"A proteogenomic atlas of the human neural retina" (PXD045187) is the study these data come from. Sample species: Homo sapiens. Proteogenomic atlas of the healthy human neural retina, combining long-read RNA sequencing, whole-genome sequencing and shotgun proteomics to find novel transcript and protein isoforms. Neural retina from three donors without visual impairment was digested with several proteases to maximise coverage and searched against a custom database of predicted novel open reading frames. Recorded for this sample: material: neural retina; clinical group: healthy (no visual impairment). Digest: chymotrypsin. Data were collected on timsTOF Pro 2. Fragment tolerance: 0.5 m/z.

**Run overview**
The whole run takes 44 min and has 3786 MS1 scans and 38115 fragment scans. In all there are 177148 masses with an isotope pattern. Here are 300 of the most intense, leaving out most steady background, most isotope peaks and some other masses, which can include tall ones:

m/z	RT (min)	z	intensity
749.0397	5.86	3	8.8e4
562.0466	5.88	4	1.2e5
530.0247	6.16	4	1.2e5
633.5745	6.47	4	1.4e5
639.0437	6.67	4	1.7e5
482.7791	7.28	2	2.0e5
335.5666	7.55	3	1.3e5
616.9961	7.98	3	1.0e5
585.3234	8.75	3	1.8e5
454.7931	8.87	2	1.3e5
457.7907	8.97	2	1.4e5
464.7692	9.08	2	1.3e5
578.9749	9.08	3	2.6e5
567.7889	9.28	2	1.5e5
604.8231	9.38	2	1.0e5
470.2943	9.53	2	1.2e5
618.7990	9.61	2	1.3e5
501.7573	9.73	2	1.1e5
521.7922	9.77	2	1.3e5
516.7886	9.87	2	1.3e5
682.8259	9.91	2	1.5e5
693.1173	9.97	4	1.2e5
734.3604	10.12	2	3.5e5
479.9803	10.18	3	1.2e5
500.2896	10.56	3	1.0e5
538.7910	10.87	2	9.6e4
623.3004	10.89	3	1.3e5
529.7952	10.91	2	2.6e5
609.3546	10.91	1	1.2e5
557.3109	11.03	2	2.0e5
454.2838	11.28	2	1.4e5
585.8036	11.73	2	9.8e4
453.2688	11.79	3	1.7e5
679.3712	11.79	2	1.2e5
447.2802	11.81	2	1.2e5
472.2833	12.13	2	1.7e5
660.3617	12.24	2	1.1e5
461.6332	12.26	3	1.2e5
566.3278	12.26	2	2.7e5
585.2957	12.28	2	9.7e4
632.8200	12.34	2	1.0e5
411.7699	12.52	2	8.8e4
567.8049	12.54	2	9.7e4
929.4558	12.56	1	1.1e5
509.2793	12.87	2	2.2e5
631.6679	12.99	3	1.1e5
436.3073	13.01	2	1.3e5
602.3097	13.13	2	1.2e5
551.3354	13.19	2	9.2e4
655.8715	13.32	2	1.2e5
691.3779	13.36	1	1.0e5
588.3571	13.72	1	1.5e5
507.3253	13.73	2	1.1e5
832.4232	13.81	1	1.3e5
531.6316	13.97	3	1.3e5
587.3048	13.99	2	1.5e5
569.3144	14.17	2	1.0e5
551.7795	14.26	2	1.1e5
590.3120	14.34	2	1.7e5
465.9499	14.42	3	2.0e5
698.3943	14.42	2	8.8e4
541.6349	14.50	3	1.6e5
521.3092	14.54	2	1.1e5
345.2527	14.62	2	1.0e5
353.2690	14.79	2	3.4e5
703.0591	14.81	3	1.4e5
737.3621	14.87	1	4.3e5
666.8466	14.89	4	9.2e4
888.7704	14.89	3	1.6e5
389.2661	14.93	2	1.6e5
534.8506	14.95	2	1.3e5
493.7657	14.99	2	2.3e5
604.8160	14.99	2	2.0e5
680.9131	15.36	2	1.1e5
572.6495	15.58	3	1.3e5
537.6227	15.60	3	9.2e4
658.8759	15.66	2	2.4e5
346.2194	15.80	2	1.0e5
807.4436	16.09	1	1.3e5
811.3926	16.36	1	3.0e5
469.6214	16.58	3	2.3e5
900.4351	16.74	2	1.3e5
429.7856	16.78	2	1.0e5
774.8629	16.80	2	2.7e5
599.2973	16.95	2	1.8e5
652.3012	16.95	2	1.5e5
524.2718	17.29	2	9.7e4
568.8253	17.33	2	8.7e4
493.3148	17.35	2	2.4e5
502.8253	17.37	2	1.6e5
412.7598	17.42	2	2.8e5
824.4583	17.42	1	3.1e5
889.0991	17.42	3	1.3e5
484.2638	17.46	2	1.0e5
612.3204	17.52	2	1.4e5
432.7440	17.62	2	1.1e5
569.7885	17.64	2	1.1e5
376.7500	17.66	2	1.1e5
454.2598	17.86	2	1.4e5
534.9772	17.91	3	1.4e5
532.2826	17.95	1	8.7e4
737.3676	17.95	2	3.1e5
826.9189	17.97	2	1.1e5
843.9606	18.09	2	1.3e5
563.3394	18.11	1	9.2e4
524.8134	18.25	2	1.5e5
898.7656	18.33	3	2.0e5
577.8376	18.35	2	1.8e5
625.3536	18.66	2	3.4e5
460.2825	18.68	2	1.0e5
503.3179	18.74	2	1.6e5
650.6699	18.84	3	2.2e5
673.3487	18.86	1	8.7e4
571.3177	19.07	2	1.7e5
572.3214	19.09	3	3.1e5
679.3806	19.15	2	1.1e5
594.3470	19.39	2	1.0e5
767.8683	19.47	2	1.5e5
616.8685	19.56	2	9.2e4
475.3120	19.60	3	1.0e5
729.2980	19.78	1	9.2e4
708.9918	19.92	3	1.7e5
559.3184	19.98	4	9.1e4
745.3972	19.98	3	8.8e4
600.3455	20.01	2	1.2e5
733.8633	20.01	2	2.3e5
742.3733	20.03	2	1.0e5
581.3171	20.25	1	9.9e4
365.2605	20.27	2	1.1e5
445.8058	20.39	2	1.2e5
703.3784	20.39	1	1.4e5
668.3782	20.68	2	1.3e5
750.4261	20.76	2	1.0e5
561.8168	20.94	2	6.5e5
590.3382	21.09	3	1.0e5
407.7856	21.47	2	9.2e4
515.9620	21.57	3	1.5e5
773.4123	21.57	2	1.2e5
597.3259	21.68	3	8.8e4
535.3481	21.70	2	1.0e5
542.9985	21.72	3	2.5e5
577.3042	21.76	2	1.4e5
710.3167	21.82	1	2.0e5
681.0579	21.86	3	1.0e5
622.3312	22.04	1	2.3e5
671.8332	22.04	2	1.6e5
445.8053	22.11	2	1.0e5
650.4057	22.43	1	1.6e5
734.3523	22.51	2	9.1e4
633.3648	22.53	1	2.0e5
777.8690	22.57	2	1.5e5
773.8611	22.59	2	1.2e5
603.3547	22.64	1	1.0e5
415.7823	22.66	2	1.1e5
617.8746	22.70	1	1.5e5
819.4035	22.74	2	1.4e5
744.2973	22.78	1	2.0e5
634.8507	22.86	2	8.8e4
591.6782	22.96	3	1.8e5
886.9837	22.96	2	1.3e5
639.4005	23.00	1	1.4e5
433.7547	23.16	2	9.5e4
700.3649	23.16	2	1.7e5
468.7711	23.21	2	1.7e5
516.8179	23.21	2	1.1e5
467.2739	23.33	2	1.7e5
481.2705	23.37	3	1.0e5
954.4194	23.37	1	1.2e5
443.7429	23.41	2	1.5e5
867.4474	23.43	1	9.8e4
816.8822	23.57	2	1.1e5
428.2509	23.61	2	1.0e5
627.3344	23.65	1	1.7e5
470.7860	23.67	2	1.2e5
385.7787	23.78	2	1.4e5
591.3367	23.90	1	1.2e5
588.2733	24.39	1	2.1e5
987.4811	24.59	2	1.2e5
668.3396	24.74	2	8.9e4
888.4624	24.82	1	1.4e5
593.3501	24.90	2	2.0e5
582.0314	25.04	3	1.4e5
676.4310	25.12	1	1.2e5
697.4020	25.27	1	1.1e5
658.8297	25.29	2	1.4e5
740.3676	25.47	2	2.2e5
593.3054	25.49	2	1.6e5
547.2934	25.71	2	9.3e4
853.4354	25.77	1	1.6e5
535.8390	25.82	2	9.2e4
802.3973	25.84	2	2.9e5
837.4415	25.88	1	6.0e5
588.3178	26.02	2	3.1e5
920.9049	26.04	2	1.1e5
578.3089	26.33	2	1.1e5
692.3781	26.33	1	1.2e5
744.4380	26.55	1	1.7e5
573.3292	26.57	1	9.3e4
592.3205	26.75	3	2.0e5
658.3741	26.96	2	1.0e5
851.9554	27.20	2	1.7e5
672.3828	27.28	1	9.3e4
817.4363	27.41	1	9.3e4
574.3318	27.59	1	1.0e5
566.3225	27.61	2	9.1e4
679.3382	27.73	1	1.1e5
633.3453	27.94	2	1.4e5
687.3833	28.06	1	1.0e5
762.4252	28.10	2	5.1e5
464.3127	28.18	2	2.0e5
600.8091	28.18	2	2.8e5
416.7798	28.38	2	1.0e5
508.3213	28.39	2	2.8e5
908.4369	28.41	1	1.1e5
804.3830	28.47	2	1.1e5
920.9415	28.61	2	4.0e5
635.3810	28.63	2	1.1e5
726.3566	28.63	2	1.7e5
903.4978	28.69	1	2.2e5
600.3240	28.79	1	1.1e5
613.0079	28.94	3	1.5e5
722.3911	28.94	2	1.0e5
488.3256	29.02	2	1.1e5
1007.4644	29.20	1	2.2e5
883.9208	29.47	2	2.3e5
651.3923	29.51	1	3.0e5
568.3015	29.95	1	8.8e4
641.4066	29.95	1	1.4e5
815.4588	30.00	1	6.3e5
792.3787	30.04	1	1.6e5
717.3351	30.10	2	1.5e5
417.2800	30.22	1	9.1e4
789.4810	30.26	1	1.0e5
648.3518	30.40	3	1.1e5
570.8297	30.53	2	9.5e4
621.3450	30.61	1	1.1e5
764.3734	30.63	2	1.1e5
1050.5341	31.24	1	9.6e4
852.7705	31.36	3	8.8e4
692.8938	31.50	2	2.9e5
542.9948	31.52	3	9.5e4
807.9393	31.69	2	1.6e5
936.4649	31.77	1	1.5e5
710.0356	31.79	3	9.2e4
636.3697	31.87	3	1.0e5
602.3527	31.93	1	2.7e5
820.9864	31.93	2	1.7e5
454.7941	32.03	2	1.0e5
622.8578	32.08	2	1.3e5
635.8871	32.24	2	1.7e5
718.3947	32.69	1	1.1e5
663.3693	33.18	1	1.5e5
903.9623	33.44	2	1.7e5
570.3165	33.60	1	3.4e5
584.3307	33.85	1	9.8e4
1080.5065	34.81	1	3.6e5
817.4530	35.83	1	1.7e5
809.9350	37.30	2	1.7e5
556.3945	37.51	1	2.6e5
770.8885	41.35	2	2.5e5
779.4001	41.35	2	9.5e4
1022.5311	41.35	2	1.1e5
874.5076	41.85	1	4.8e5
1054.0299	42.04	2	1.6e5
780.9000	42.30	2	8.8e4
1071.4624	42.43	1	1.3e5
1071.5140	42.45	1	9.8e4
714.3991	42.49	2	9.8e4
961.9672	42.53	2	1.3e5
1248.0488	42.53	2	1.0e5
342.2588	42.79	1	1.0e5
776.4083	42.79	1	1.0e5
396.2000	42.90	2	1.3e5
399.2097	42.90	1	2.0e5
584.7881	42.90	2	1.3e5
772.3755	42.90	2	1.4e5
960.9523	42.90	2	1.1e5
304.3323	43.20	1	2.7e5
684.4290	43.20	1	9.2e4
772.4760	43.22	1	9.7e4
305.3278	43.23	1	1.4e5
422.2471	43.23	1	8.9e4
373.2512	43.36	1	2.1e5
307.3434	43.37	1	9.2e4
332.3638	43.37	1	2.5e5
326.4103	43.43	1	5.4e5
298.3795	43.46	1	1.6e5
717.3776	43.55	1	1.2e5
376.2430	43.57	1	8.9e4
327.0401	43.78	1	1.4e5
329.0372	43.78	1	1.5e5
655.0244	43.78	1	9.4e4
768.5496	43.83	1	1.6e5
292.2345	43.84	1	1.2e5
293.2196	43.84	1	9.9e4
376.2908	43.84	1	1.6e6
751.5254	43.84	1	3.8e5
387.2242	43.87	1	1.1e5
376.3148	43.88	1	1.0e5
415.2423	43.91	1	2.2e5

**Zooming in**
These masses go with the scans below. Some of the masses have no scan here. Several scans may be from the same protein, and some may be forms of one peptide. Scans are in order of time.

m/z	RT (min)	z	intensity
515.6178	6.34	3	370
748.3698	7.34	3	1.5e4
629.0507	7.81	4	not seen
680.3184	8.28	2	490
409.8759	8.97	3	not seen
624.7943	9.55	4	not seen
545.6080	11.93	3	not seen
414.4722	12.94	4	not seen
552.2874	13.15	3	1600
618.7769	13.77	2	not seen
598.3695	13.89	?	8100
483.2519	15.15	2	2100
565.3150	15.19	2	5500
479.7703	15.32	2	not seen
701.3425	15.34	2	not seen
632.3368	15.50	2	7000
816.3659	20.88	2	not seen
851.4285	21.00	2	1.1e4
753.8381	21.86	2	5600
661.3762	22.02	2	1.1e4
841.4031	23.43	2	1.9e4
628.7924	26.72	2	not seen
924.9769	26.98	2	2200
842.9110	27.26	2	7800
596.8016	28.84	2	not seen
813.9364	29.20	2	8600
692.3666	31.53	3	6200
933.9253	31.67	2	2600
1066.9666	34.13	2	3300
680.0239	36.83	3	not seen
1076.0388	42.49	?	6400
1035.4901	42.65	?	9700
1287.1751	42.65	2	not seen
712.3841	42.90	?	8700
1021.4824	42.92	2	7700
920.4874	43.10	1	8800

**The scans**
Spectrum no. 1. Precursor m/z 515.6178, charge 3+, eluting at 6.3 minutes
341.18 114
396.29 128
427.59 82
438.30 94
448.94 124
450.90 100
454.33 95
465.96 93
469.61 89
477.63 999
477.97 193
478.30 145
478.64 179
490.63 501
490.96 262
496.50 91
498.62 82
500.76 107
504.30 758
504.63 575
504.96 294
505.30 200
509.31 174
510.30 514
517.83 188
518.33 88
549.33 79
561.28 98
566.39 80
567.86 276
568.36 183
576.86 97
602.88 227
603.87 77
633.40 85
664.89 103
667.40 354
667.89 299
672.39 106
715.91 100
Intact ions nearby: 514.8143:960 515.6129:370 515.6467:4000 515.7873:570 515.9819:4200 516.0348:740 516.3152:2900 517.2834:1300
Proposed sequence: NPEAVNEPKKKKY
Estimated confidence: 99%
From: Nuclear inhibitor of protein phosphatase 1 (PPP1R8, Q12972)
Fragment annotation:
477.63,y12+++
490.63,b9++
667.40,y11++
602.88,y10++
517.83,y8++
396.29,y6++
341.18,b3
715.91,y12++
438.30,y3
566.39,y4
549.33,y4-NH3

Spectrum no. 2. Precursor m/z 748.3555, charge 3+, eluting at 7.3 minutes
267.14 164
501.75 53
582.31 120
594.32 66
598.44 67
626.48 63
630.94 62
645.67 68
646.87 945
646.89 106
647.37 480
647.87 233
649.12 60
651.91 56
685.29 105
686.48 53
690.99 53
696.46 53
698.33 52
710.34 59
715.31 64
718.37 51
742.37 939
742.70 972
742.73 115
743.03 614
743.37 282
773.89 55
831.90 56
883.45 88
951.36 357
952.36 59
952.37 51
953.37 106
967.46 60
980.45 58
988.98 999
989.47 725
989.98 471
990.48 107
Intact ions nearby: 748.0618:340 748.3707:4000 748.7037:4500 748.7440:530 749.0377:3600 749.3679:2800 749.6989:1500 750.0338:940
Proposed sequence: EHPDEVEDPKNKKDAKSNY
Estimated confidence: 90%
From: Small acidic protein (SMAP, O00193)
Fragment annotation:
988.98,y17++
742.70,prec-H2O+++
646.87,y11++
951.36,b8
267.14,b2
582.31,y5
953.37,y8
598.44,y10++
952.36,b8 isotope
773.89,b13++

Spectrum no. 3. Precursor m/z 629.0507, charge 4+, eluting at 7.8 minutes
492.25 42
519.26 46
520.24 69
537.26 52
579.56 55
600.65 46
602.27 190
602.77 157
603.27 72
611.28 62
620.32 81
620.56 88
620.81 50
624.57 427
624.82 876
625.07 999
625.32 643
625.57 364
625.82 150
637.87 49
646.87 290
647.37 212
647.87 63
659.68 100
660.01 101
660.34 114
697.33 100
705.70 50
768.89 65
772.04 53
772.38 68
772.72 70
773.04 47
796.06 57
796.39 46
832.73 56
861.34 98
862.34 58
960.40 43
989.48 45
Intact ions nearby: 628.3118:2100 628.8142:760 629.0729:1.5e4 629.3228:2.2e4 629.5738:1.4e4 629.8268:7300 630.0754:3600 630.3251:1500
Proposed sequence: QAAEHPDEVEDPKNKKDAKSNY
Estimated confidence: 90%
From: Small acidic protein (SMAP, O00193)
Fragment annotation:
624.82,prec-H2O++++
646.87,y11++
602.27,b11-H2O++
659.68,b12++ or y17+++
697.33,y6
861.34,b8-NH3
520.24,b5-NH3
768.89,y13++
611.28,b11++
862.34,b8-NH3 isotope
537.26,b5
519.26,b5-H2O
960.40,b9-NH3

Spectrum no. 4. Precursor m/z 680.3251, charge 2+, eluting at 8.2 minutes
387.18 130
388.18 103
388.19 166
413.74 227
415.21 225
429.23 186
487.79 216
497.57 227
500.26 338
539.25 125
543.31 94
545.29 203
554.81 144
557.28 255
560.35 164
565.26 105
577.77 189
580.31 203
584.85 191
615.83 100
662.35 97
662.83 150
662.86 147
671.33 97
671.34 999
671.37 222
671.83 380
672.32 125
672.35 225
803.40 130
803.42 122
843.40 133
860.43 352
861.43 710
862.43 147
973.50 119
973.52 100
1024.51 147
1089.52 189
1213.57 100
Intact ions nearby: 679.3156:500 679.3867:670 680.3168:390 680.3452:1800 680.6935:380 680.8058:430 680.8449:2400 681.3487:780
Proposed sequence: EAADLGNEERKQ
Estimated confidence: 99%
From: Small acidic protein (SMAP, O00193)
Fragment annotation:
860.43,y7
500.26,b5
557.28,b6
580.31,y10++
560.35,y4
843.40,y7-NH3
387.18,b4
803.40,y6
539.25,b6-H2O
973.50,y8
615.83,y11++
1213.57,b11
543.31,y4-NH3 or b10++

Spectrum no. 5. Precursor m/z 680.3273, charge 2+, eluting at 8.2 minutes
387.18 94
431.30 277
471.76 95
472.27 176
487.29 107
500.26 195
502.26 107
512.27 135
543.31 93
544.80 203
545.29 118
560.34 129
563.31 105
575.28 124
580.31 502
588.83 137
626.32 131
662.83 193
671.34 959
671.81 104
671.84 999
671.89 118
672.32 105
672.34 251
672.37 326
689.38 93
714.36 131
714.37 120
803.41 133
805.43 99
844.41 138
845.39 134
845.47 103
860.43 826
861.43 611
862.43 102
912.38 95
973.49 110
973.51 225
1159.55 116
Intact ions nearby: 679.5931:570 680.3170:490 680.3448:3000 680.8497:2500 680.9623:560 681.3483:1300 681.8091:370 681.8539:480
Same precursor as scan 4 and at about the same time. Shared peaks include scan 4's b4, b5, y4, y6, y7, y8 and y10++.
Proposed sequence: EAADLGNEERKQ
Estimated confidence: 99%
From: Small acidic protein (SMAP, O00193)
Fragment annotation:
860.43,y7
580.31,y10++
431.30,y3
973.51,y8
544.80,y9++
500.26,b5
472.27,a5
803.41,y6
560.34,y4
1159.55,y10
487.29,y8++
912.38,b9-NH3
387.18,b4
543.31,y4-NH3 or b10++
689.38,y5

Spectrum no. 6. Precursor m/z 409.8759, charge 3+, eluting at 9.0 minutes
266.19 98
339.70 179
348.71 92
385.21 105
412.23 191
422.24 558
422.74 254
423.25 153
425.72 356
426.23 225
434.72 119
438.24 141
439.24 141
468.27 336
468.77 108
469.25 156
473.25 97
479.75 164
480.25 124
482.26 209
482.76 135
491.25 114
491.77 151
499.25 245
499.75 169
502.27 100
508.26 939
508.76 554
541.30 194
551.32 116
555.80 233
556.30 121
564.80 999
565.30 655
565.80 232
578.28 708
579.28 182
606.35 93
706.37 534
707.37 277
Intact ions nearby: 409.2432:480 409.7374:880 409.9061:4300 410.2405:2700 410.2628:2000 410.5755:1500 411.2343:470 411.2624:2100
Proposed sequence: VIGDHKSTSHF
Estimated confidence: 99%
From: Small acidic protein (SMAP, O00193)
Fragment annotation:
564.80,y10++
508.26,y9++
578.28,y5
422.24,y7++
706.37,y6
707.37,y6 isotope
579.28,y5 isotope
479.75,y8++
491.25,y4
385.21,b4
473.25,y4-H2O

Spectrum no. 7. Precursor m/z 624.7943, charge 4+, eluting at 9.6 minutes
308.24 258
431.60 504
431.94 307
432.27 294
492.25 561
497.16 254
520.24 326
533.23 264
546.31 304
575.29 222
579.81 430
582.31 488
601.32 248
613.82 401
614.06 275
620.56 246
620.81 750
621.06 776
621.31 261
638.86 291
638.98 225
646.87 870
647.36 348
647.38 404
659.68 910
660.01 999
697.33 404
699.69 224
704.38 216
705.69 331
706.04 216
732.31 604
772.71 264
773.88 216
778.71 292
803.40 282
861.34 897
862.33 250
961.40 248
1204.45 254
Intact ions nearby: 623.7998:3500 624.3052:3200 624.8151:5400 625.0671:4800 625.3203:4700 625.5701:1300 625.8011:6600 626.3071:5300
Against scan 3, the neutral mass is about 17.03 Da lighter. The peaks in common include scan 3's y6 and y11++. Moved by the same mass: scan 3's b5 to 520.24.
Proposed sequence: (-17.03)-QAAEHPDEVEDPKNKKDAKSNY
Estimated confidence: 90%
From: Small acidic protein (SMAP, O00193)
Fragment annotation:
660.01,y17+++
861.34,b8
646.87,y11++
732.31,b7
582.31,y5
697.33,y6
705.69,y18+++ or b19+++
520.24,b5
431.94,y11+++
546.31,y14+++
1204.45,b11
862.33,b8 isotope
620.56,prec-H2O++++
704.38,y12++

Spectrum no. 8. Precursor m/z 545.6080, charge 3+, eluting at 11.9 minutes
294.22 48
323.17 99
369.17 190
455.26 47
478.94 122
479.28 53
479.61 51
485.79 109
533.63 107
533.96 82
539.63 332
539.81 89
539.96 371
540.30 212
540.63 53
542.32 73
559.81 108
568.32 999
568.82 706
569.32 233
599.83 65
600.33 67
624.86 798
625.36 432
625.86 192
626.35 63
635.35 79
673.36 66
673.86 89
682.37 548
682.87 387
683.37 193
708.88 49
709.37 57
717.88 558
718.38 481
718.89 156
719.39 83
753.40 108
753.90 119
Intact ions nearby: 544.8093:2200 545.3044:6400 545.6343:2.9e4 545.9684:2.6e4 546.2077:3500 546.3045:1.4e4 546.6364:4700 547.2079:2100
Against scan 5, this peptide measures about 275.16 Da heavier. Moved by the same mass, divided by the ion's charge: that scan's y8++ to 624.86 (y10++ here), y9++ to 682.37 (y11++ here), y10++ to 717.88 (y12++ here).
Proposed sequence: EAADLGNEERKQKF
Estimated confidence: 99%
From: Small acidic protein (SMAP, O00193)
Fragment annotation:
568.32,y9++
624.86,y10++
717.88,y12++
682.37,y11++
369.17,b4-H2O
753.40,y13++
673.36,y11-H2O++
708.88,y12-H2O++
294.22,y2

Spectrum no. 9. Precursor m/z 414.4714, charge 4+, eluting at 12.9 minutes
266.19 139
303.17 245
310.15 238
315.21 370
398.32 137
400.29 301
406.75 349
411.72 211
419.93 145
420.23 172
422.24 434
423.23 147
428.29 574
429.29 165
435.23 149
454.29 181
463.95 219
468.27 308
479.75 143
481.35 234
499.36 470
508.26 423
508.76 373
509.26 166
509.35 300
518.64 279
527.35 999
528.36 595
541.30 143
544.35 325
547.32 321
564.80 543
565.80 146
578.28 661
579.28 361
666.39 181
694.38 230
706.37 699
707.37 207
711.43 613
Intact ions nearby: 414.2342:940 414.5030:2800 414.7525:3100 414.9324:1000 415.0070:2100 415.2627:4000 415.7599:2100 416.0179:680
Against scan 6, this peptide measures about 427.25 Da heavier. Shared peaks include that scan's y5, y6, y7++, y8++, y9++ and y10++.
Proposed sequence: TGRLVIGDHKSTSHF
Estimated confidence: 99%
From: Small acidic protein (SMAP, O00193)
Fragment annotation:
527.35,b5
706.37,y6
578.28,y5
428.29,b4
564.80,y10++
422.24,y7++
508.26,y9++
315.21,b3
406.75,b8++
303.17,y2
707.37,y6 isotope
429.29,b4 isotope
479.75,y8++

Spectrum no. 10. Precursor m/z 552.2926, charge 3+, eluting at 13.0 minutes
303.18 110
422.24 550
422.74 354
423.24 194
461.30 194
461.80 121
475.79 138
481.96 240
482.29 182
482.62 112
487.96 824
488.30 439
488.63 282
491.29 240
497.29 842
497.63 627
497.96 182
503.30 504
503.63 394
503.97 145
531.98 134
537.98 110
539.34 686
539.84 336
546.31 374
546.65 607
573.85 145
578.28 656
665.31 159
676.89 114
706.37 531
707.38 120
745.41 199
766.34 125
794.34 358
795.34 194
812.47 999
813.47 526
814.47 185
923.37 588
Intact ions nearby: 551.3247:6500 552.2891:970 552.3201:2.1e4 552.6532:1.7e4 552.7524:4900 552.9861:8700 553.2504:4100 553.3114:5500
The same neutral mass as scan 9, in a different charge state and at about the same time. Recurring here: scan 9's y2, y5, y6 and y7++.
Proposed sequence: TGRLVIGDHKSTSHF
Estimated confidence: 90%
From: Small acidic protein (SMAP, O00193)
Fragment annotation:
812.47,b8
539.34,b10++
578.28,y5
497.63,b14+++
546.65,prec-H2O+++
422.24,y7++
706.37,y6
813.47,b8 isotope
491.29,y4
745.41,b14++
573.85,b11-H2O++
707.38,y6 isotope
676.89,b13++
303.18,y2

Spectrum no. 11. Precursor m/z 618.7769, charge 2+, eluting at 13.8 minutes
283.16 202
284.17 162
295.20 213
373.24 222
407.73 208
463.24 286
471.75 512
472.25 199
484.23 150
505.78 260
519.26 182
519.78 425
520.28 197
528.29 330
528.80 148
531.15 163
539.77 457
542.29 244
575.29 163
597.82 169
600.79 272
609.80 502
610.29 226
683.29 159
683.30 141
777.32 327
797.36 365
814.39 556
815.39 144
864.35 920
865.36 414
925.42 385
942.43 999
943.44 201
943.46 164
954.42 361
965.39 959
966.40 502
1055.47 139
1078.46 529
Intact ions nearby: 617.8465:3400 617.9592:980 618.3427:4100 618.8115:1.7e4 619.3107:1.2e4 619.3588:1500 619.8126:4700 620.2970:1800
Proposed sequence: SALTSDNHGATY
Estimated confidence: 99%
From: Hemopexin (HPX, P02790)
Fragment annotation:
965.39,y9
864.35,y8
1078.46,y10
609.80,prec-H2O++
966.40,y9 isotope
539.77,y10++
865.36,y8 isotope
954.42,b10
528.29,b11++
777.32,y7
373.24,b4
283.16,y2
575.29,b6
1055.47,b11

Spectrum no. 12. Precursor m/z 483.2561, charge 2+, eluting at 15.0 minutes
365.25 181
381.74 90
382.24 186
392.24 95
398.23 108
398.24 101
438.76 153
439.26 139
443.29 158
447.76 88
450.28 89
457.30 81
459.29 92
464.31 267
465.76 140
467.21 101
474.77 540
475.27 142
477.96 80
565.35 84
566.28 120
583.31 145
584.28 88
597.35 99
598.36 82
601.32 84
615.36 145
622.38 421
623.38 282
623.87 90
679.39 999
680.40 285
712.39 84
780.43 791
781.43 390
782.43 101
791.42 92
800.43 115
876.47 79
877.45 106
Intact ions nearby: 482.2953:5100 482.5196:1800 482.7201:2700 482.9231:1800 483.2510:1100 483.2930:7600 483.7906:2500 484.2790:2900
Proposed sequence: ANTGGTVKAF
Estimated confidence: 99%
From: Polypyrimidine tract-binding protein 2 (PTBP2, Q9UKA9)
Fragment annotation:
679.39,y7
780.43,y8
622.38,y6
781.43,y8 isotope
680.40,y7 isotope
464.31,y4
365.25,y3
583.31,b7-H2O
800.43,b9
877.45,y9-NH3
447.76,y9++
565.35,y5
601.32,b7
712.39,b8-NH3
876.47,y9-H2O

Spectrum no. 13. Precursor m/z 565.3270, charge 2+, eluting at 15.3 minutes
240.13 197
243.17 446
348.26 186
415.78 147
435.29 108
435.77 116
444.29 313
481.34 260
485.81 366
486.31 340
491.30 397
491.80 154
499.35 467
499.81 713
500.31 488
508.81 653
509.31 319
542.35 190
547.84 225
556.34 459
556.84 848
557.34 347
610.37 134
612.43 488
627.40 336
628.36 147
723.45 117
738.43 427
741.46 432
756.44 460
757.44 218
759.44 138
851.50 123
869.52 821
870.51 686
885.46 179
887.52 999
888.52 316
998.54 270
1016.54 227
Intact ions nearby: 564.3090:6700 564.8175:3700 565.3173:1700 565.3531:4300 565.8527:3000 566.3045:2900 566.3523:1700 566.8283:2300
Proposed sequence: LEKKIEQEL
Estimated confidence: 99%
From: Charged multivesicular body protein 4b (CHMP4B, Q9H444)
Fragment annotation:
887.52,y7
869.52,b7
499.81,b8++ or y8-H2O++
508.81,y8++
612.43,b5
499.35,b4
556.34,prec-H2O++
243.17,b2
741.46,b6
888.52,y7 isotope
444.29,y7++
998.54,b8
481.34,b4-H2O
1016.54,y8
759.44,y6
851.50,b7-H2O
723.45,b6-H2O
435.29,b7++ or y7-H2O++

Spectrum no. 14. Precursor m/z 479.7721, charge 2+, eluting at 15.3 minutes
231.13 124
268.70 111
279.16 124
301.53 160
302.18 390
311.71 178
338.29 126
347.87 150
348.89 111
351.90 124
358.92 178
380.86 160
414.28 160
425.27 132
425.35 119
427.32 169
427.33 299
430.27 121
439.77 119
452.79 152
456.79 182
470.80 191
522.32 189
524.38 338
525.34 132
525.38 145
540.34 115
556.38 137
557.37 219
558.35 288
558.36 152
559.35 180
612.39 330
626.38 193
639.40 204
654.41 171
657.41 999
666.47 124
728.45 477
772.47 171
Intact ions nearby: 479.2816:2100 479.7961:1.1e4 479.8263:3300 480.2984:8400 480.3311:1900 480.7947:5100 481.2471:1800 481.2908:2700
Proposed sequence: TEAKKVPW
Estimated confidence: 99%
From: Histone H1.10 (H1-10, Q92522)
Fragment annotation:
657.41,y5
728.45,y6
302.18,y2 or b3
558.35,b5
639.40,b6-H2O
470.80,prec-H2O++
231.13,b2
430.27,b4
540.34,b5-H2O

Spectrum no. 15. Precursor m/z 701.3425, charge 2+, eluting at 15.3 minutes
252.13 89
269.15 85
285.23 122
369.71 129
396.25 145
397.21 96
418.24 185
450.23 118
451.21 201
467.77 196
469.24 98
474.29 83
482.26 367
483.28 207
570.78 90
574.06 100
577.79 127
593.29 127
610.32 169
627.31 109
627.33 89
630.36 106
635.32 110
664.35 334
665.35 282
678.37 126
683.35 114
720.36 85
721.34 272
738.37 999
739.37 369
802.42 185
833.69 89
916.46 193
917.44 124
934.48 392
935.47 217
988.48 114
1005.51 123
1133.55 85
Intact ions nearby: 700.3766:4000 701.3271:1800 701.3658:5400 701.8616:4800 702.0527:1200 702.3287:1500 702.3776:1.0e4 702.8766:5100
Proposed sequence: QQPQQQPVAQSY
Estimated confidence: 99%
From: LIM and SH3 domain protein 1 (LASP1, Q14847)
Fragment annotation:
738.37,b6
934.48,b8
739.37,b6 isotope
482.26,b4
664.35,y6
721.34,b6-NH3
935.47,b8 isotope
451.21,y4-NH3
916.46,b8-H2O
610.32,b5
593.29,b5-NH3
1005.51,b9
450.23,y4-H2O
988.48,b9-NH3
397.21,y3
252.13,y2-NH3
1133.55,b10
269.15,y2
720.36,b6-H2O

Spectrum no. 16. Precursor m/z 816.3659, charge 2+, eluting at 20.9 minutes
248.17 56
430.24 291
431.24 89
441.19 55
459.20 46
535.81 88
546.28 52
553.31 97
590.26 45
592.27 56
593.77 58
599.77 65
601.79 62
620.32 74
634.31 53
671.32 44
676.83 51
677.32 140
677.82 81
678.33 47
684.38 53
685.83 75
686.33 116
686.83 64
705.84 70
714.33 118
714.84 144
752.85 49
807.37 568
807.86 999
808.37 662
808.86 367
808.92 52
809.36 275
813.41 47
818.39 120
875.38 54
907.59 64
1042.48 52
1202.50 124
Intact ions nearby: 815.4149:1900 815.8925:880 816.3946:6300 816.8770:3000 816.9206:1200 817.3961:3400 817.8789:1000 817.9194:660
Proposed sequence: no reliable match

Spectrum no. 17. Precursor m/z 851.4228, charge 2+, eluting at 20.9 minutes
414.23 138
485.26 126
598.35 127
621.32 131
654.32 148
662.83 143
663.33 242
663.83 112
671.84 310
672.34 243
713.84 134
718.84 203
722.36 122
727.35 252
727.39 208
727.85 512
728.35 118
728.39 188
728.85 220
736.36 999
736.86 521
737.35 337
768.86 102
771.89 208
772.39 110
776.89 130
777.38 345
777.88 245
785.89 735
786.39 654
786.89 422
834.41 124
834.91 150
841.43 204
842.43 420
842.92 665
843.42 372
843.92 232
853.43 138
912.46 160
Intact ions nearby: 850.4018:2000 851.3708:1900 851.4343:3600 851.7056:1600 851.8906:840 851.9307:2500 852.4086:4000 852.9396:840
Proposed sequence: QREALENANTNTEVL
Estimated confidence: 99%
From: Charged multivesicular body protein 4b (CHMP4B, Q9H444)
Fragment annotation:
736.36,b13++
785.89,b14++
842.43,prec-H2O++
671.84,b12++
727.35,b6
841.43,b7
912.46,b8
414.23,b3
598.35,b5
485.26,b4
772.39,y7-H2O

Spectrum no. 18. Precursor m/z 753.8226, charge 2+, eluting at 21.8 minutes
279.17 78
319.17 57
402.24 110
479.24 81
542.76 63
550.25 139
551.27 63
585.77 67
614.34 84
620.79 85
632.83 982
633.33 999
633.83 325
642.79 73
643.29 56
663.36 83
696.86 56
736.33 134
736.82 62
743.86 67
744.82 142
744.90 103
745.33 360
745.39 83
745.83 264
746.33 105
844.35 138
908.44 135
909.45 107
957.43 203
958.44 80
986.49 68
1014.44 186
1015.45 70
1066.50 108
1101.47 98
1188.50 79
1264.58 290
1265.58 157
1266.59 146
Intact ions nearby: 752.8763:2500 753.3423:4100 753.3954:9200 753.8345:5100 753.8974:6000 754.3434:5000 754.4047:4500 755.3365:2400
Proposed sequence: RSASPDDDLGSSNW
Estimated confidence: 99%
From: Small acidic protein (SMAP, O00193)
Fragment annotation:
957.43,b9
1014.44,b10
744.82,prec-H2O++
550.25,y5
844.35,b8
402.24,b4
1101.47,b11
614.34,b6
663.36,y6
479.24,b9++
958.44,b9 isotope
1188.50,b12
642.79,b13-H2O++
1015.45,b10 isotope
986.49,a10
585.77,b12-H2O++
551.27,y5 isotope
319.17,y2

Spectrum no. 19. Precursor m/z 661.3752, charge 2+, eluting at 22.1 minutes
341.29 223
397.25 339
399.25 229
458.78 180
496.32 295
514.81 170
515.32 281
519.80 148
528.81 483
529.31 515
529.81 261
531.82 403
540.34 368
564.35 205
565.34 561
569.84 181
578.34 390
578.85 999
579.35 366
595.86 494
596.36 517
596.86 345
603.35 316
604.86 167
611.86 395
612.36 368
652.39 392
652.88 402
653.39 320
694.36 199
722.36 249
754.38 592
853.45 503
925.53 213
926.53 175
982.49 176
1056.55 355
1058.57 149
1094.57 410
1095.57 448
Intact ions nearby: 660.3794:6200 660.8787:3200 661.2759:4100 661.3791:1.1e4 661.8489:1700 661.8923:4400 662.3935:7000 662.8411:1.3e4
Proposed sequence: VKLQVEEVHQL
Estimated confidence: 99%
From: Diablo IAP-binding mitochondrial protein (DIABLO, Q9NR28)
Fragment annotation:
754.38,y6
853.45,y7
595.86,b10++
1094.57,y9
531.82,b9++
611.86,y10++
652.39,prec-H2O++
397.25,y3
496.32,y4
341.29,b3
925.53,b8

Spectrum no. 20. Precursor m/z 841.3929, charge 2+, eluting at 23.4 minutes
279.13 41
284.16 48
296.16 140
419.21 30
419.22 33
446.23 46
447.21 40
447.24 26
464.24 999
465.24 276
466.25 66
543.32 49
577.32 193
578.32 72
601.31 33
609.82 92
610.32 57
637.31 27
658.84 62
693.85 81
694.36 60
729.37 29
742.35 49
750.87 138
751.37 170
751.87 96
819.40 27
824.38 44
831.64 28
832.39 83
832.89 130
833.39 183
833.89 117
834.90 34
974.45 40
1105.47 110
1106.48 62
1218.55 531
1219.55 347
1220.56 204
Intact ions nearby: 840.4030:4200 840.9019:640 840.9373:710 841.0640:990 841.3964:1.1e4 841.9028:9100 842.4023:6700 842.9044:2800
Proposed sequence: GTVERTGDTGMLPANY
Estimated confidence: 90%
From: LIM and SH3 domain protein 1 (LASP1, Q14847)
Fragment annotation:
464.24,y4
1218.55,b12
1219.55,b12 isotope
465.24,y4 isotope
577.32,y5
296.16,y2
750.87,b15++
1105.47,b11
609.82,b12++
832.39,prec-H2O++
693.85,b14++
578.32,y5 isotope
1106.48,b11 isotope
543.32,b5
446.23,y4-H2O
279.13,y2-NH3
974.45,b10

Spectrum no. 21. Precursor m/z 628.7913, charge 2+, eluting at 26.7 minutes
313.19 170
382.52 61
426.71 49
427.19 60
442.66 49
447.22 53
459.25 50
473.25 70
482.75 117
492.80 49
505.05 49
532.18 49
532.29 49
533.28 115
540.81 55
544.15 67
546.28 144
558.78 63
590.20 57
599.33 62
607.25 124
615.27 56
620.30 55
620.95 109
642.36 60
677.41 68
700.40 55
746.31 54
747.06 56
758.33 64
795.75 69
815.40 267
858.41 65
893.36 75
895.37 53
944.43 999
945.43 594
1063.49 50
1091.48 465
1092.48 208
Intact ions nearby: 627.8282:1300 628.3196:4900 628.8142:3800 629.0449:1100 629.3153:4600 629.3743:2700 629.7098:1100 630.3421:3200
Proposed sequence: VVDRETDEFF
Estimated confidence: 99%
From: Na(+)/H(+) exchange regulatory cofactor NHE-RF1 (NHERF1, O14745)
Fragment annotation:
944.43,b8
945.43,b8 isotope
1091.48,b9
815.40,b7
1092.48,b9 isotope
313.19,y2
546.28,b9++
599.33,b5
700.40,b6
1063.49,a9

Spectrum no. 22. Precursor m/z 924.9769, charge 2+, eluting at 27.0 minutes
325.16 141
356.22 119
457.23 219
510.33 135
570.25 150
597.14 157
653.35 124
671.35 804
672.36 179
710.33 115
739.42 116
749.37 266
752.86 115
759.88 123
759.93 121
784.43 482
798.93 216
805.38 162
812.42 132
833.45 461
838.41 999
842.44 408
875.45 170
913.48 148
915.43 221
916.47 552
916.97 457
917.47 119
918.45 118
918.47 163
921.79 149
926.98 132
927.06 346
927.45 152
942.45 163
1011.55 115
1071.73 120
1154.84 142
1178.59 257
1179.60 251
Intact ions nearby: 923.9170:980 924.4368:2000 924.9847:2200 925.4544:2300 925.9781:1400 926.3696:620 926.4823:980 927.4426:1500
Proposed sequence: VQNDTLLQVKGTGANGSF
Estimated confidence: 99%
From: Histone H1.10 (H1-10, Q92522)
Fragment annotation:
838.41,y9
671.35,b6
916.47,prec-H2O++
784.43,b7
842.44,b17++
1178.59,y12
457.23,b4
798.93,b16++
672.36,b6 isotope
875.45,y17++
325.16,b3-NH3
653.35,b6-H2O or y7
710.33,y8
1011.55,b9

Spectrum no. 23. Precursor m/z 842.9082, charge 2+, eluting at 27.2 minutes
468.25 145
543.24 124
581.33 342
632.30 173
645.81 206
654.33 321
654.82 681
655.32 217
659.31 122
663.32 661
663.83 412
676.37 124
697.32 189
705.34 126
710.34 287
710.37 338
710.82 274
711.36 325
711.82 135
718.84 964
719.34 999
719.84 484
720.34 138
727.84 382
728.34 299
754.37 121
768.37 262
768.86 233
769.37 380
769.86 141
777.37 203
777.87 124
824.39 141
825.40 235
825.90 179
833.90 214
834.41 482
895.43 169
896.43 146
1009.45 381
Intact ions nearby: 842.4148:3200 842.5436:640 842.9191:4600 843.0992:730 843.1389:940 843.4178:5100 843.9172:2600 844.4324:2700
Against scan 17, this peptide measures about 17.03 Da lighter. Moved by the same mass: that scan's b4 to 468.25, b5 to 581.33, b6 to 710.37, b7 to 824.39, b8 to 895.43.
Proposed sequence: (-17.03)-QREALENANTNTEVL
Estimated confidence: 99%
From: Charged multivesicular body protein 4b (CHMP4B, Q9H444)
Fragment annotation:
663.32,b12++
727.84,b13++
1009.45,b9
581.33,b5
710.37,b6
833.90,prec-H2O++
895.43,b8
468.25,b4
824.39,b7
676.37,y6
659.31,y6-NH3

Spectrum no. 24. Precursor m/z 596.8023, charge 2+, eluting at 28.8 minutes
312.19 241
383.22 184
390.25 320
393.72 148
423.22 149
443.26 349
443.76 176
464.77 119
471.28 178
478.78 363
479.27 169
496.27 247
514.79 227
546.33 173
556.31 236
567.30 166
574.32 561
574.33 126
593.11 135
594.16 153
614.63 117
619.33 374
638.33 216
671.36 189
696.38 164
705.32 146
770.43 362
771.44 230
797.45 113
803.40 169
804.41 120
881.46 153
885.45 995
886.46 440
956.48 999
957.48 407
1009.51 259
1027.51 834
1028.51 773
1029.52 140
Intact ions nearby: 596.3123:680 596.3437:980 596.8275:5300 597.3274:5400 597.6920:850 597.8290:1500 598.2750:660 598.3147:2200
Proposed sequence: KNFPSPVDAAF
Estimated confidence: 99%
From: Hemopexin (HPX, P02790)
Fragment annotation:
956.48,b9
885.45,b8
1027.51,b10
574.32,b5
886.46,b8 isotope
957.48,b9 isotope
619.33,y6
478.78,b9++
770.43,b7
443.26,b8++
390.25,b3
1009.51,b10-H2O
556.31,b5-H2O
771.44,b7 isotope
671.36,b6
546.33,a5
803.40,y8
423.22,y4

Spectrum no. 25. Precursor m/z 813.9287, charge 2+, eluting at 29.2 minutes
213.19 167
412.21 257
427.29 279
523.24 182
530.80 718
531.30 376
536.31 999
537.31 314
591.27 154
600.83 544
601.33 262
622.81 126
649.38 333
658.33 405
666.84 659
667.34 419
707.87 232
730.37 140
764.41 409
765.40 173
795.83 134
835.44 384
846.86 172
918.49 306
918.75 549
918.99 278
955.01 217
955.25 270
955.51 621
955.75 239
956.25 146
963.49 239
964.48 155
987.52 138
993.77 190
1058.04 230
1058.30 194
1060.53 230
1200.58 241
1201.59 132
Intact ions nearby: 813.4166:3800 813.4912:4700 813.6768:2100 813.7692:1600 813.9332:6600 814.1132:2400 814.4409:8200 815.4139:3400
Proposed sequence: LVVDPETDEQLQKL
Estimated confidence: 60%
Also possible: something unlisted, probability 40%
From: Na(+)/H(+) exchange regulatory cofactor NHE-RF1 (NHERF1, O14745), if the peptide is right
Fragment annotation:
600.83,y10++
658.33,y11++
427.29,b4
1200.58,y10
707.87,y12++
213.19,b2
1201.59,y10 isotope

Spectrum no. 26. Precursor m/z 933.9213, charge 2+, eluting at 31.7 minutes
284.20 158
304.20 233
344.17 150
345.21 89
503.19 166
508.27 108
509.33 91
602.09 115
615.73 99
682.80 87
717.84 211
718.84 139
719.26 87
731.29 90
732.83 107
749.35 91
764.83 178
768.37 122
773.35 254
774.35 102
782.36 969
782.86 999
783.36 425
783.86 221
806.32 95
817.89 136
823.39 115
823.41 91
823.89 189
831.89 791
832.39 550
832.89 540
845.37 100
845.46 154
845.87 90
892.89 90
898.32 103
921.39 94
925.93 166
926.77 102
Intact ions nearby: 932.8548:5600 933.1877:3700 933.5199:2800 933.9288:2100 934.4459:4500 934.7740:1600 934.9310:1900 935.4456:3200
Proposed sequence: TSLLGKMNSEEEDEVW
Estimated confidence: 90%
From: Diablo IAP-binding mitochondrial protein (DIABLO, Q9NR28)
Fragment annotation:
782.36,b14++
831.89,b15++
304.20,y2
284.20,b3-H2O
845.46,b8
806.32,y6
731.29,b7

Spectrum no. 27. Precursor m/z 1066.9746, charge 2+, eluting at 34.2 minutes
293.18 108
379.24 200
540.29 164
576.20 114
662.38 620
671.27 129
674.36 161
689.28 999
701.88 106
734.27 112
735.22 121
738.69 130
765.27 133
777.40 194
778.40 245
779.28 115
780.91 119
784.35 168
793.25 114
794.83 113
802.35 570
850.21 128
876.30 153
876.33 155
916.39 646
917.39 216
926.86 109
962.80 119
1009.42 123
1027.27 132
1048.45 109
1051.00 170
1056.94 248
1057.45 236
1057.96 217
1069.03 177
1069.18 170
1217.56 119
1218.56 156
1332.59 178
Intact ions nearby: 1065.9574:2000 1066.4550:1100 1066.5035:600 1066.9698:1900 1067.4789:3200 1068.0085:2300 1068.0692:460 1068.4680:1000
Proposed sequence: SEDDEIINPEDVDPSVGRF
Estimated confidence: 90%
From: Nuclear inhibitor of protein phosphatase 1 (PPP1R8, Q12972)
Fragment annotation:
689.28,b6
916.39,b8
662.38,y6
802.35,b7
917.39,b8 isotope
379.24,y3
777.40,y7
784.35,b7-H2O
876.33,y8
671.27,b6-H2O
1217.56,y11
576.20,b5

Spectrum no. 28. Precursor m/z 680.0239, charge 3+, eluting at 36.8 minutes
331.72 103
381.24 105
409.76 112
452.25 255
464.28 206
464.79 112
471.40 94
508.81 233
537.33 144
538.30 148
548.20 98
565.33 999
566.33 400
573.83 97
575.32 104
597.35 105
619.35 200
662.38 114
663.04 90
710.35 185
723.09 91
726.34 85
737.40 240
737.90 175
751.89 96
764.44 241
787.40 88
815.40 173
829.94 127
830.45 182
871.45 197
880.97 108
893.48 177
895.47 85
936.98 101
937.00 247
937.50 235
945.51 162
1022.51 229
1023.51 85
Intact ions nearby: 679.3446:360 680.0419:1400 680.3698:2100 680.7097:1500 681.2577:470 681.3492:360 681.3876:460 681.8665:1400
Proposed sequence: HLSNIPPSVAEEDLRTLF
Estimated confidence: 99%
From: Polypyrimidine tract-binding protein 2 (PTBP2, Q9UKA9)
Fragment annotation:
565.33,b5
566.33,b5 isotope
452.25,b4
937.00,b17++
764.44,y6
737.40,y13++
508.81,b10++
1022.51,y8
464.28,b9-H2O++
871.45,b16-H2O++
893.48,y7
945.51,b9
537.33,a5
829.94,b15++
662.38,b6
331.72,b6++
751.89,b14++
1023.51,y8 isotope

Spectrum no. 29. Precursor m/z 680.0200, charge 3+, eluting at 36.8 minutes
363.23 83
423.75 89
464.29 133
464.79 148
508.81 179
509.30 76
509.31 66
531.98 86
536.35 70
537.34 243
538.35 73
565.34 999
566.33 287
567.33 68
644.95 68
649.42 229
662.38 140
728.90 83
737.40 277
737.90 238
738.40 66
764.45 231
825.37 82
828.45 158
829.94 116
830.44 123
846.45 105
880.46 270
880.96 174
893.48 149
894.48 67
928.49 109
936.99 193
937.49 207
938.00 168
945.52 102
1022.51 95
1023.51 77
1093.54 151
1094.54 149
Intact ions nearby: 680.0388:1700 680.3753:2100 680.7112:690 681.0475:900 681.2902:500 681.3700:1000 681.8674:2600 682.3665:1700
Same precursor as scan 28 and at about the same time. The peaks in common include that scan's b9, b10++, b15++, b17++, y6, y7, y8 and y13++.
Proposed sequence: HLSNIPPSVAEEDLRTLF
Estimated confidence: 99%
From: Polypyrimidine tract-binding protein 2 (PTBP2, Q9UKA9)
Fragment annotation:
565.34,b5
566.33,b5 isotope
737.40,y13++
880.46,b16++
537.34,a5
764.45,y6
649.42,y5
937.49,b17++
508.81,b10++
828.45,b8-H2O
1093.54,y9
893.48,y7
662.38,b6
464.29,b9-H2O++
829.94,b15++
846.45,b8
945.52,b9
1022.51,y8
423.75,b8++
1023.51,y8 isotope
536.35,y4

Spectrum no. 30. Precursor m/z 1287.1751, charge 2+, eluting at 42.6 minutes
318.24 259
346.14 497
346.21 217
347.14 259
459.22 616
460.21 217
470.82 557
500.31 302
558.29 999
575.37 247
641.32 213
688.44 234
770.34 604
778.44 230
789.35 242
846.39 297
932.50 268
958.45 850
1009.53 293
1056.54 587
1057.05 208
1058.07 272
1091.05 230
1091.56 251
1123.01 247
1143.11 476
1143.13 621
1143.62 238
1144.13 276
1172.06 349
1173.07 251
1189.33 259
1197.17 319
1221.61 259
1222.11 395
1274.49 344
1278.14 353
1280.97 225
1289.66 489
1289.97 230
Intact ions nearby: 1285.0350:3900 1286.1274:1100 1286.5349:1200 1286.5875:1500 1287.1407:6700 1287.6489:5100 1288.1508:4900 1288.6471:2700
Proposed sequence: (+42.01)-MDGIVTEVAVGVKRGSDELLSGSVL
Estimated confidence: 99%
From: Polypyrimidine tract-binding protein 2 (PTBP2, Q9UKA9)
Fragment annotation:
558.29,b5
958.45,b9
1143.13,y23++
459.22,b4
770.34,b7-H2O
1056.54,b20++
346.14,b3
1278.14,prec-H2O++
1172.06,b23++
1058.07,y21++
932.50,y9
318.24,y3
1221.61,b24++
575.37,y6
688.44,y7
460.21,b4 isotope
641.32,b6-H2O

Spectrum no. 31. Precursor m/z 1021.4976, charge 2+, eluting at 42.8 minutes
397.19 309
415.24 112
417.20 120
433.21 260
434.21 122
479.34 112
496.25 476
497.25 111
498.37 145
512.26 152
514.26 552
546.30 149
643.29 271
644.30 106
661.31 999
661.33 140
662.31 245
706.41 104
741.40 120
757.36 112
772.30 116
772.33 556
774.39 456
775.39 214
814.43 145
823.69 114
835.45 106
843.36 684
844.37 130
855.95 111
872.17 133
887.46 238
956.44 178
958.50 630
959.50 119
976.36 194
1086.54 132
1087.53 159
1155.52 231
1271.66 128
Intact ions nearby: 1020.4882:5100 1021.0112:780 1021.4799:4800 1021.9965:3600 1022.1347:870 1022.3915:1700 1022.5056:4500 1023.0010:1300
Proposed sequence: (-17.03)-QMATVEEAIQALIDLHNY
Estimated confidence: 99%
From: Polypyrimidine tract-binding protein 2 (PTBP2, Q9UKA9)
Fragment annotation:
661.31,y5
843.36,b8
958.50,y8
772.33,b7
514.26,b5
496.25,b5-H2O
774.39,y6
397.19,b4-H2O
643.29,b6
433.21,y3
887.46,y7
1155.52,b11
775.39,y6 isotope
956.44,b9
546.30,y4
814.43,y14++
1086.54,y9
844.37,b8 isotope
959.50,y8 isotope
415.24,b4
757.36,y6-NH3

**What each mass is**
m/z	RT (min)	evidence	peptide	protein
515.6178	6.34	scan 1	NPEAVNEPKKKKY	PPP1R8
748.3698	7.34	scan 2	EHPDEVEDPKNKKDAKSNY	SMAP
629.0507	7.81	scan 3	QAAEHPDEVEDPKNKKDAKSNY	SMAP
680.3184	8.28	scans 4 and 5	EAADLGNEERKQ	SMAP
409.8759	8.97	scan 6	VIGDHKSTSHF	SMAP
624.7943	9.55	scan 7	(-17.03)-QAAEHPDEVEDPKNKKDAKSNY	SMAP
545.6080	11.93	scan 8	EAADLGNEERKQKF	SMAP
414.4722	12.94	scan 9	TGRLVIGDHKSTSHF	SMAP
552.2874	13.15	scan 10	TGRLVIGDHKSTSHF	SMAP
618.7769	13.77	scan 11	SALTSDNHGATY	HPX
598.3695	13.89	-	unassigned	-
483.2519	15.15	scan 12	ANTGGTVKAF	PTBP2
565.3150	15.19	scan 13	LEKKIEQEL	CHMP4B
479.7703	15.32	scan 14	TEAKKVPW	H1-10
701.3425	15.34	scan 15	QQPQQQPVAQSY	LASP1
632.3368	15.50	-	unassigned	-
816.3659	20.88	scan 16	unassigned	-
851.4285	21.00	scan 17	QREALENANTNTEVL	CHMP4B
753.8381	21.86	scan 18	RSASPDDDLGSSNW	SMAP
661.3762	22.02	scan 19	VKLQVEEVHQL	DIABLO
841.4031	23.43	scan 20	GTVERTGDTGMLPANY	LASP1
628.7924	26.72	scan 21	VVDRETDEFF	NHERF1
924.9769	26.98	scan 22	VQNDTLLQVKGTGANGSF	H1-10
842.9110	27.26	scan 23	(-17.03)-QREALENANTNTEVL	CHMP4B
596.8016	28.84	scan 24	KNFPSPVDAAF	HPX
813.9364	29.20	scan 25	LVVDPETDEQLQKL (uncertain)	NHERF1, if the peptide is right
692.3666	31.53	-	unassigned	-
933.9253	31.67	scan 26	TSLLGKMNSEEEDEVW	DIABLO
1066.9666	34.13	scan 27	SEDDEIINPEDVDPSVGRF	PPP1R8
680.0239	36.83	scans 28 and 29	HLSNIPPSVAEEDLRTLF	PTBP2
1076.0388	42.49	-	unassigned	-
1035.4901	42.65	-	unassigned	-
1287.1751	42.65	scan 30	(+42.01)-MDGIVTEVAVGVKRGSDELLSGSVL	PTBP2
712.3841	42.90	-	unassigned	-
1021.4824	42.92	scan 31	(-17.03)-QMATVEEAIQALIDLHNY	PTBP2
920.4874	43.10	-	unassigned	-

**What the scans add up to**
- Scans 1 and 27: 2 peptides of Nuclear inhibitor of protein phosphatase 1 (PPP1R8, Q12972). These scans cover residues 204-222 and 323-335 of its 351 residues.
- Scans 2, 3, 4, 5, 6, 7, 8, 9, 10 and 18: 7 peptides of Small acidic protein (SMAP, O00193). These scans cover residues 14-41, 53-67 and 152-173 of its 183 residues.
- Scans 11 and 24: 2 peptides of Hemopexin (HPX, P02790). These scans cover residues 91-101 and 264-275 of its 462 residues.
- Scans 12, 28, 29, 30 and 31: 4 peptides of Polypyrimidine tract-binding protein 2 (PTBP2, Q9UKA9). These scans cover residues 1-25, 458-485 and 497-514 of its 531 residues.
- Scans 13, 17 and 23: 2 peptides of Charged multivesicular body protein 4b (CHMP4B, Q9H444). These scans cover residues 43-51 and 92-106 of its 224 residues.
- Scans 14 and 22: 2 peptides of Histone H1.10 (H1-10, Q92522). These scans cover residues 72-79 and 97-114 of its 213 residues.
- Scans 15 and 20: 2 peptides of LIM and SH3 domain protein 1 (LASP1, Q14847). These scans cover residues 172-183 and 242-257 of its 261 residues.
- Scans 19 and 26: 2 peptides of Diablo IAP-binding mitochondrial protein (DIABLO, Q9NR28). These scans cover residues 118-133 and 190-200 of its 239 residues.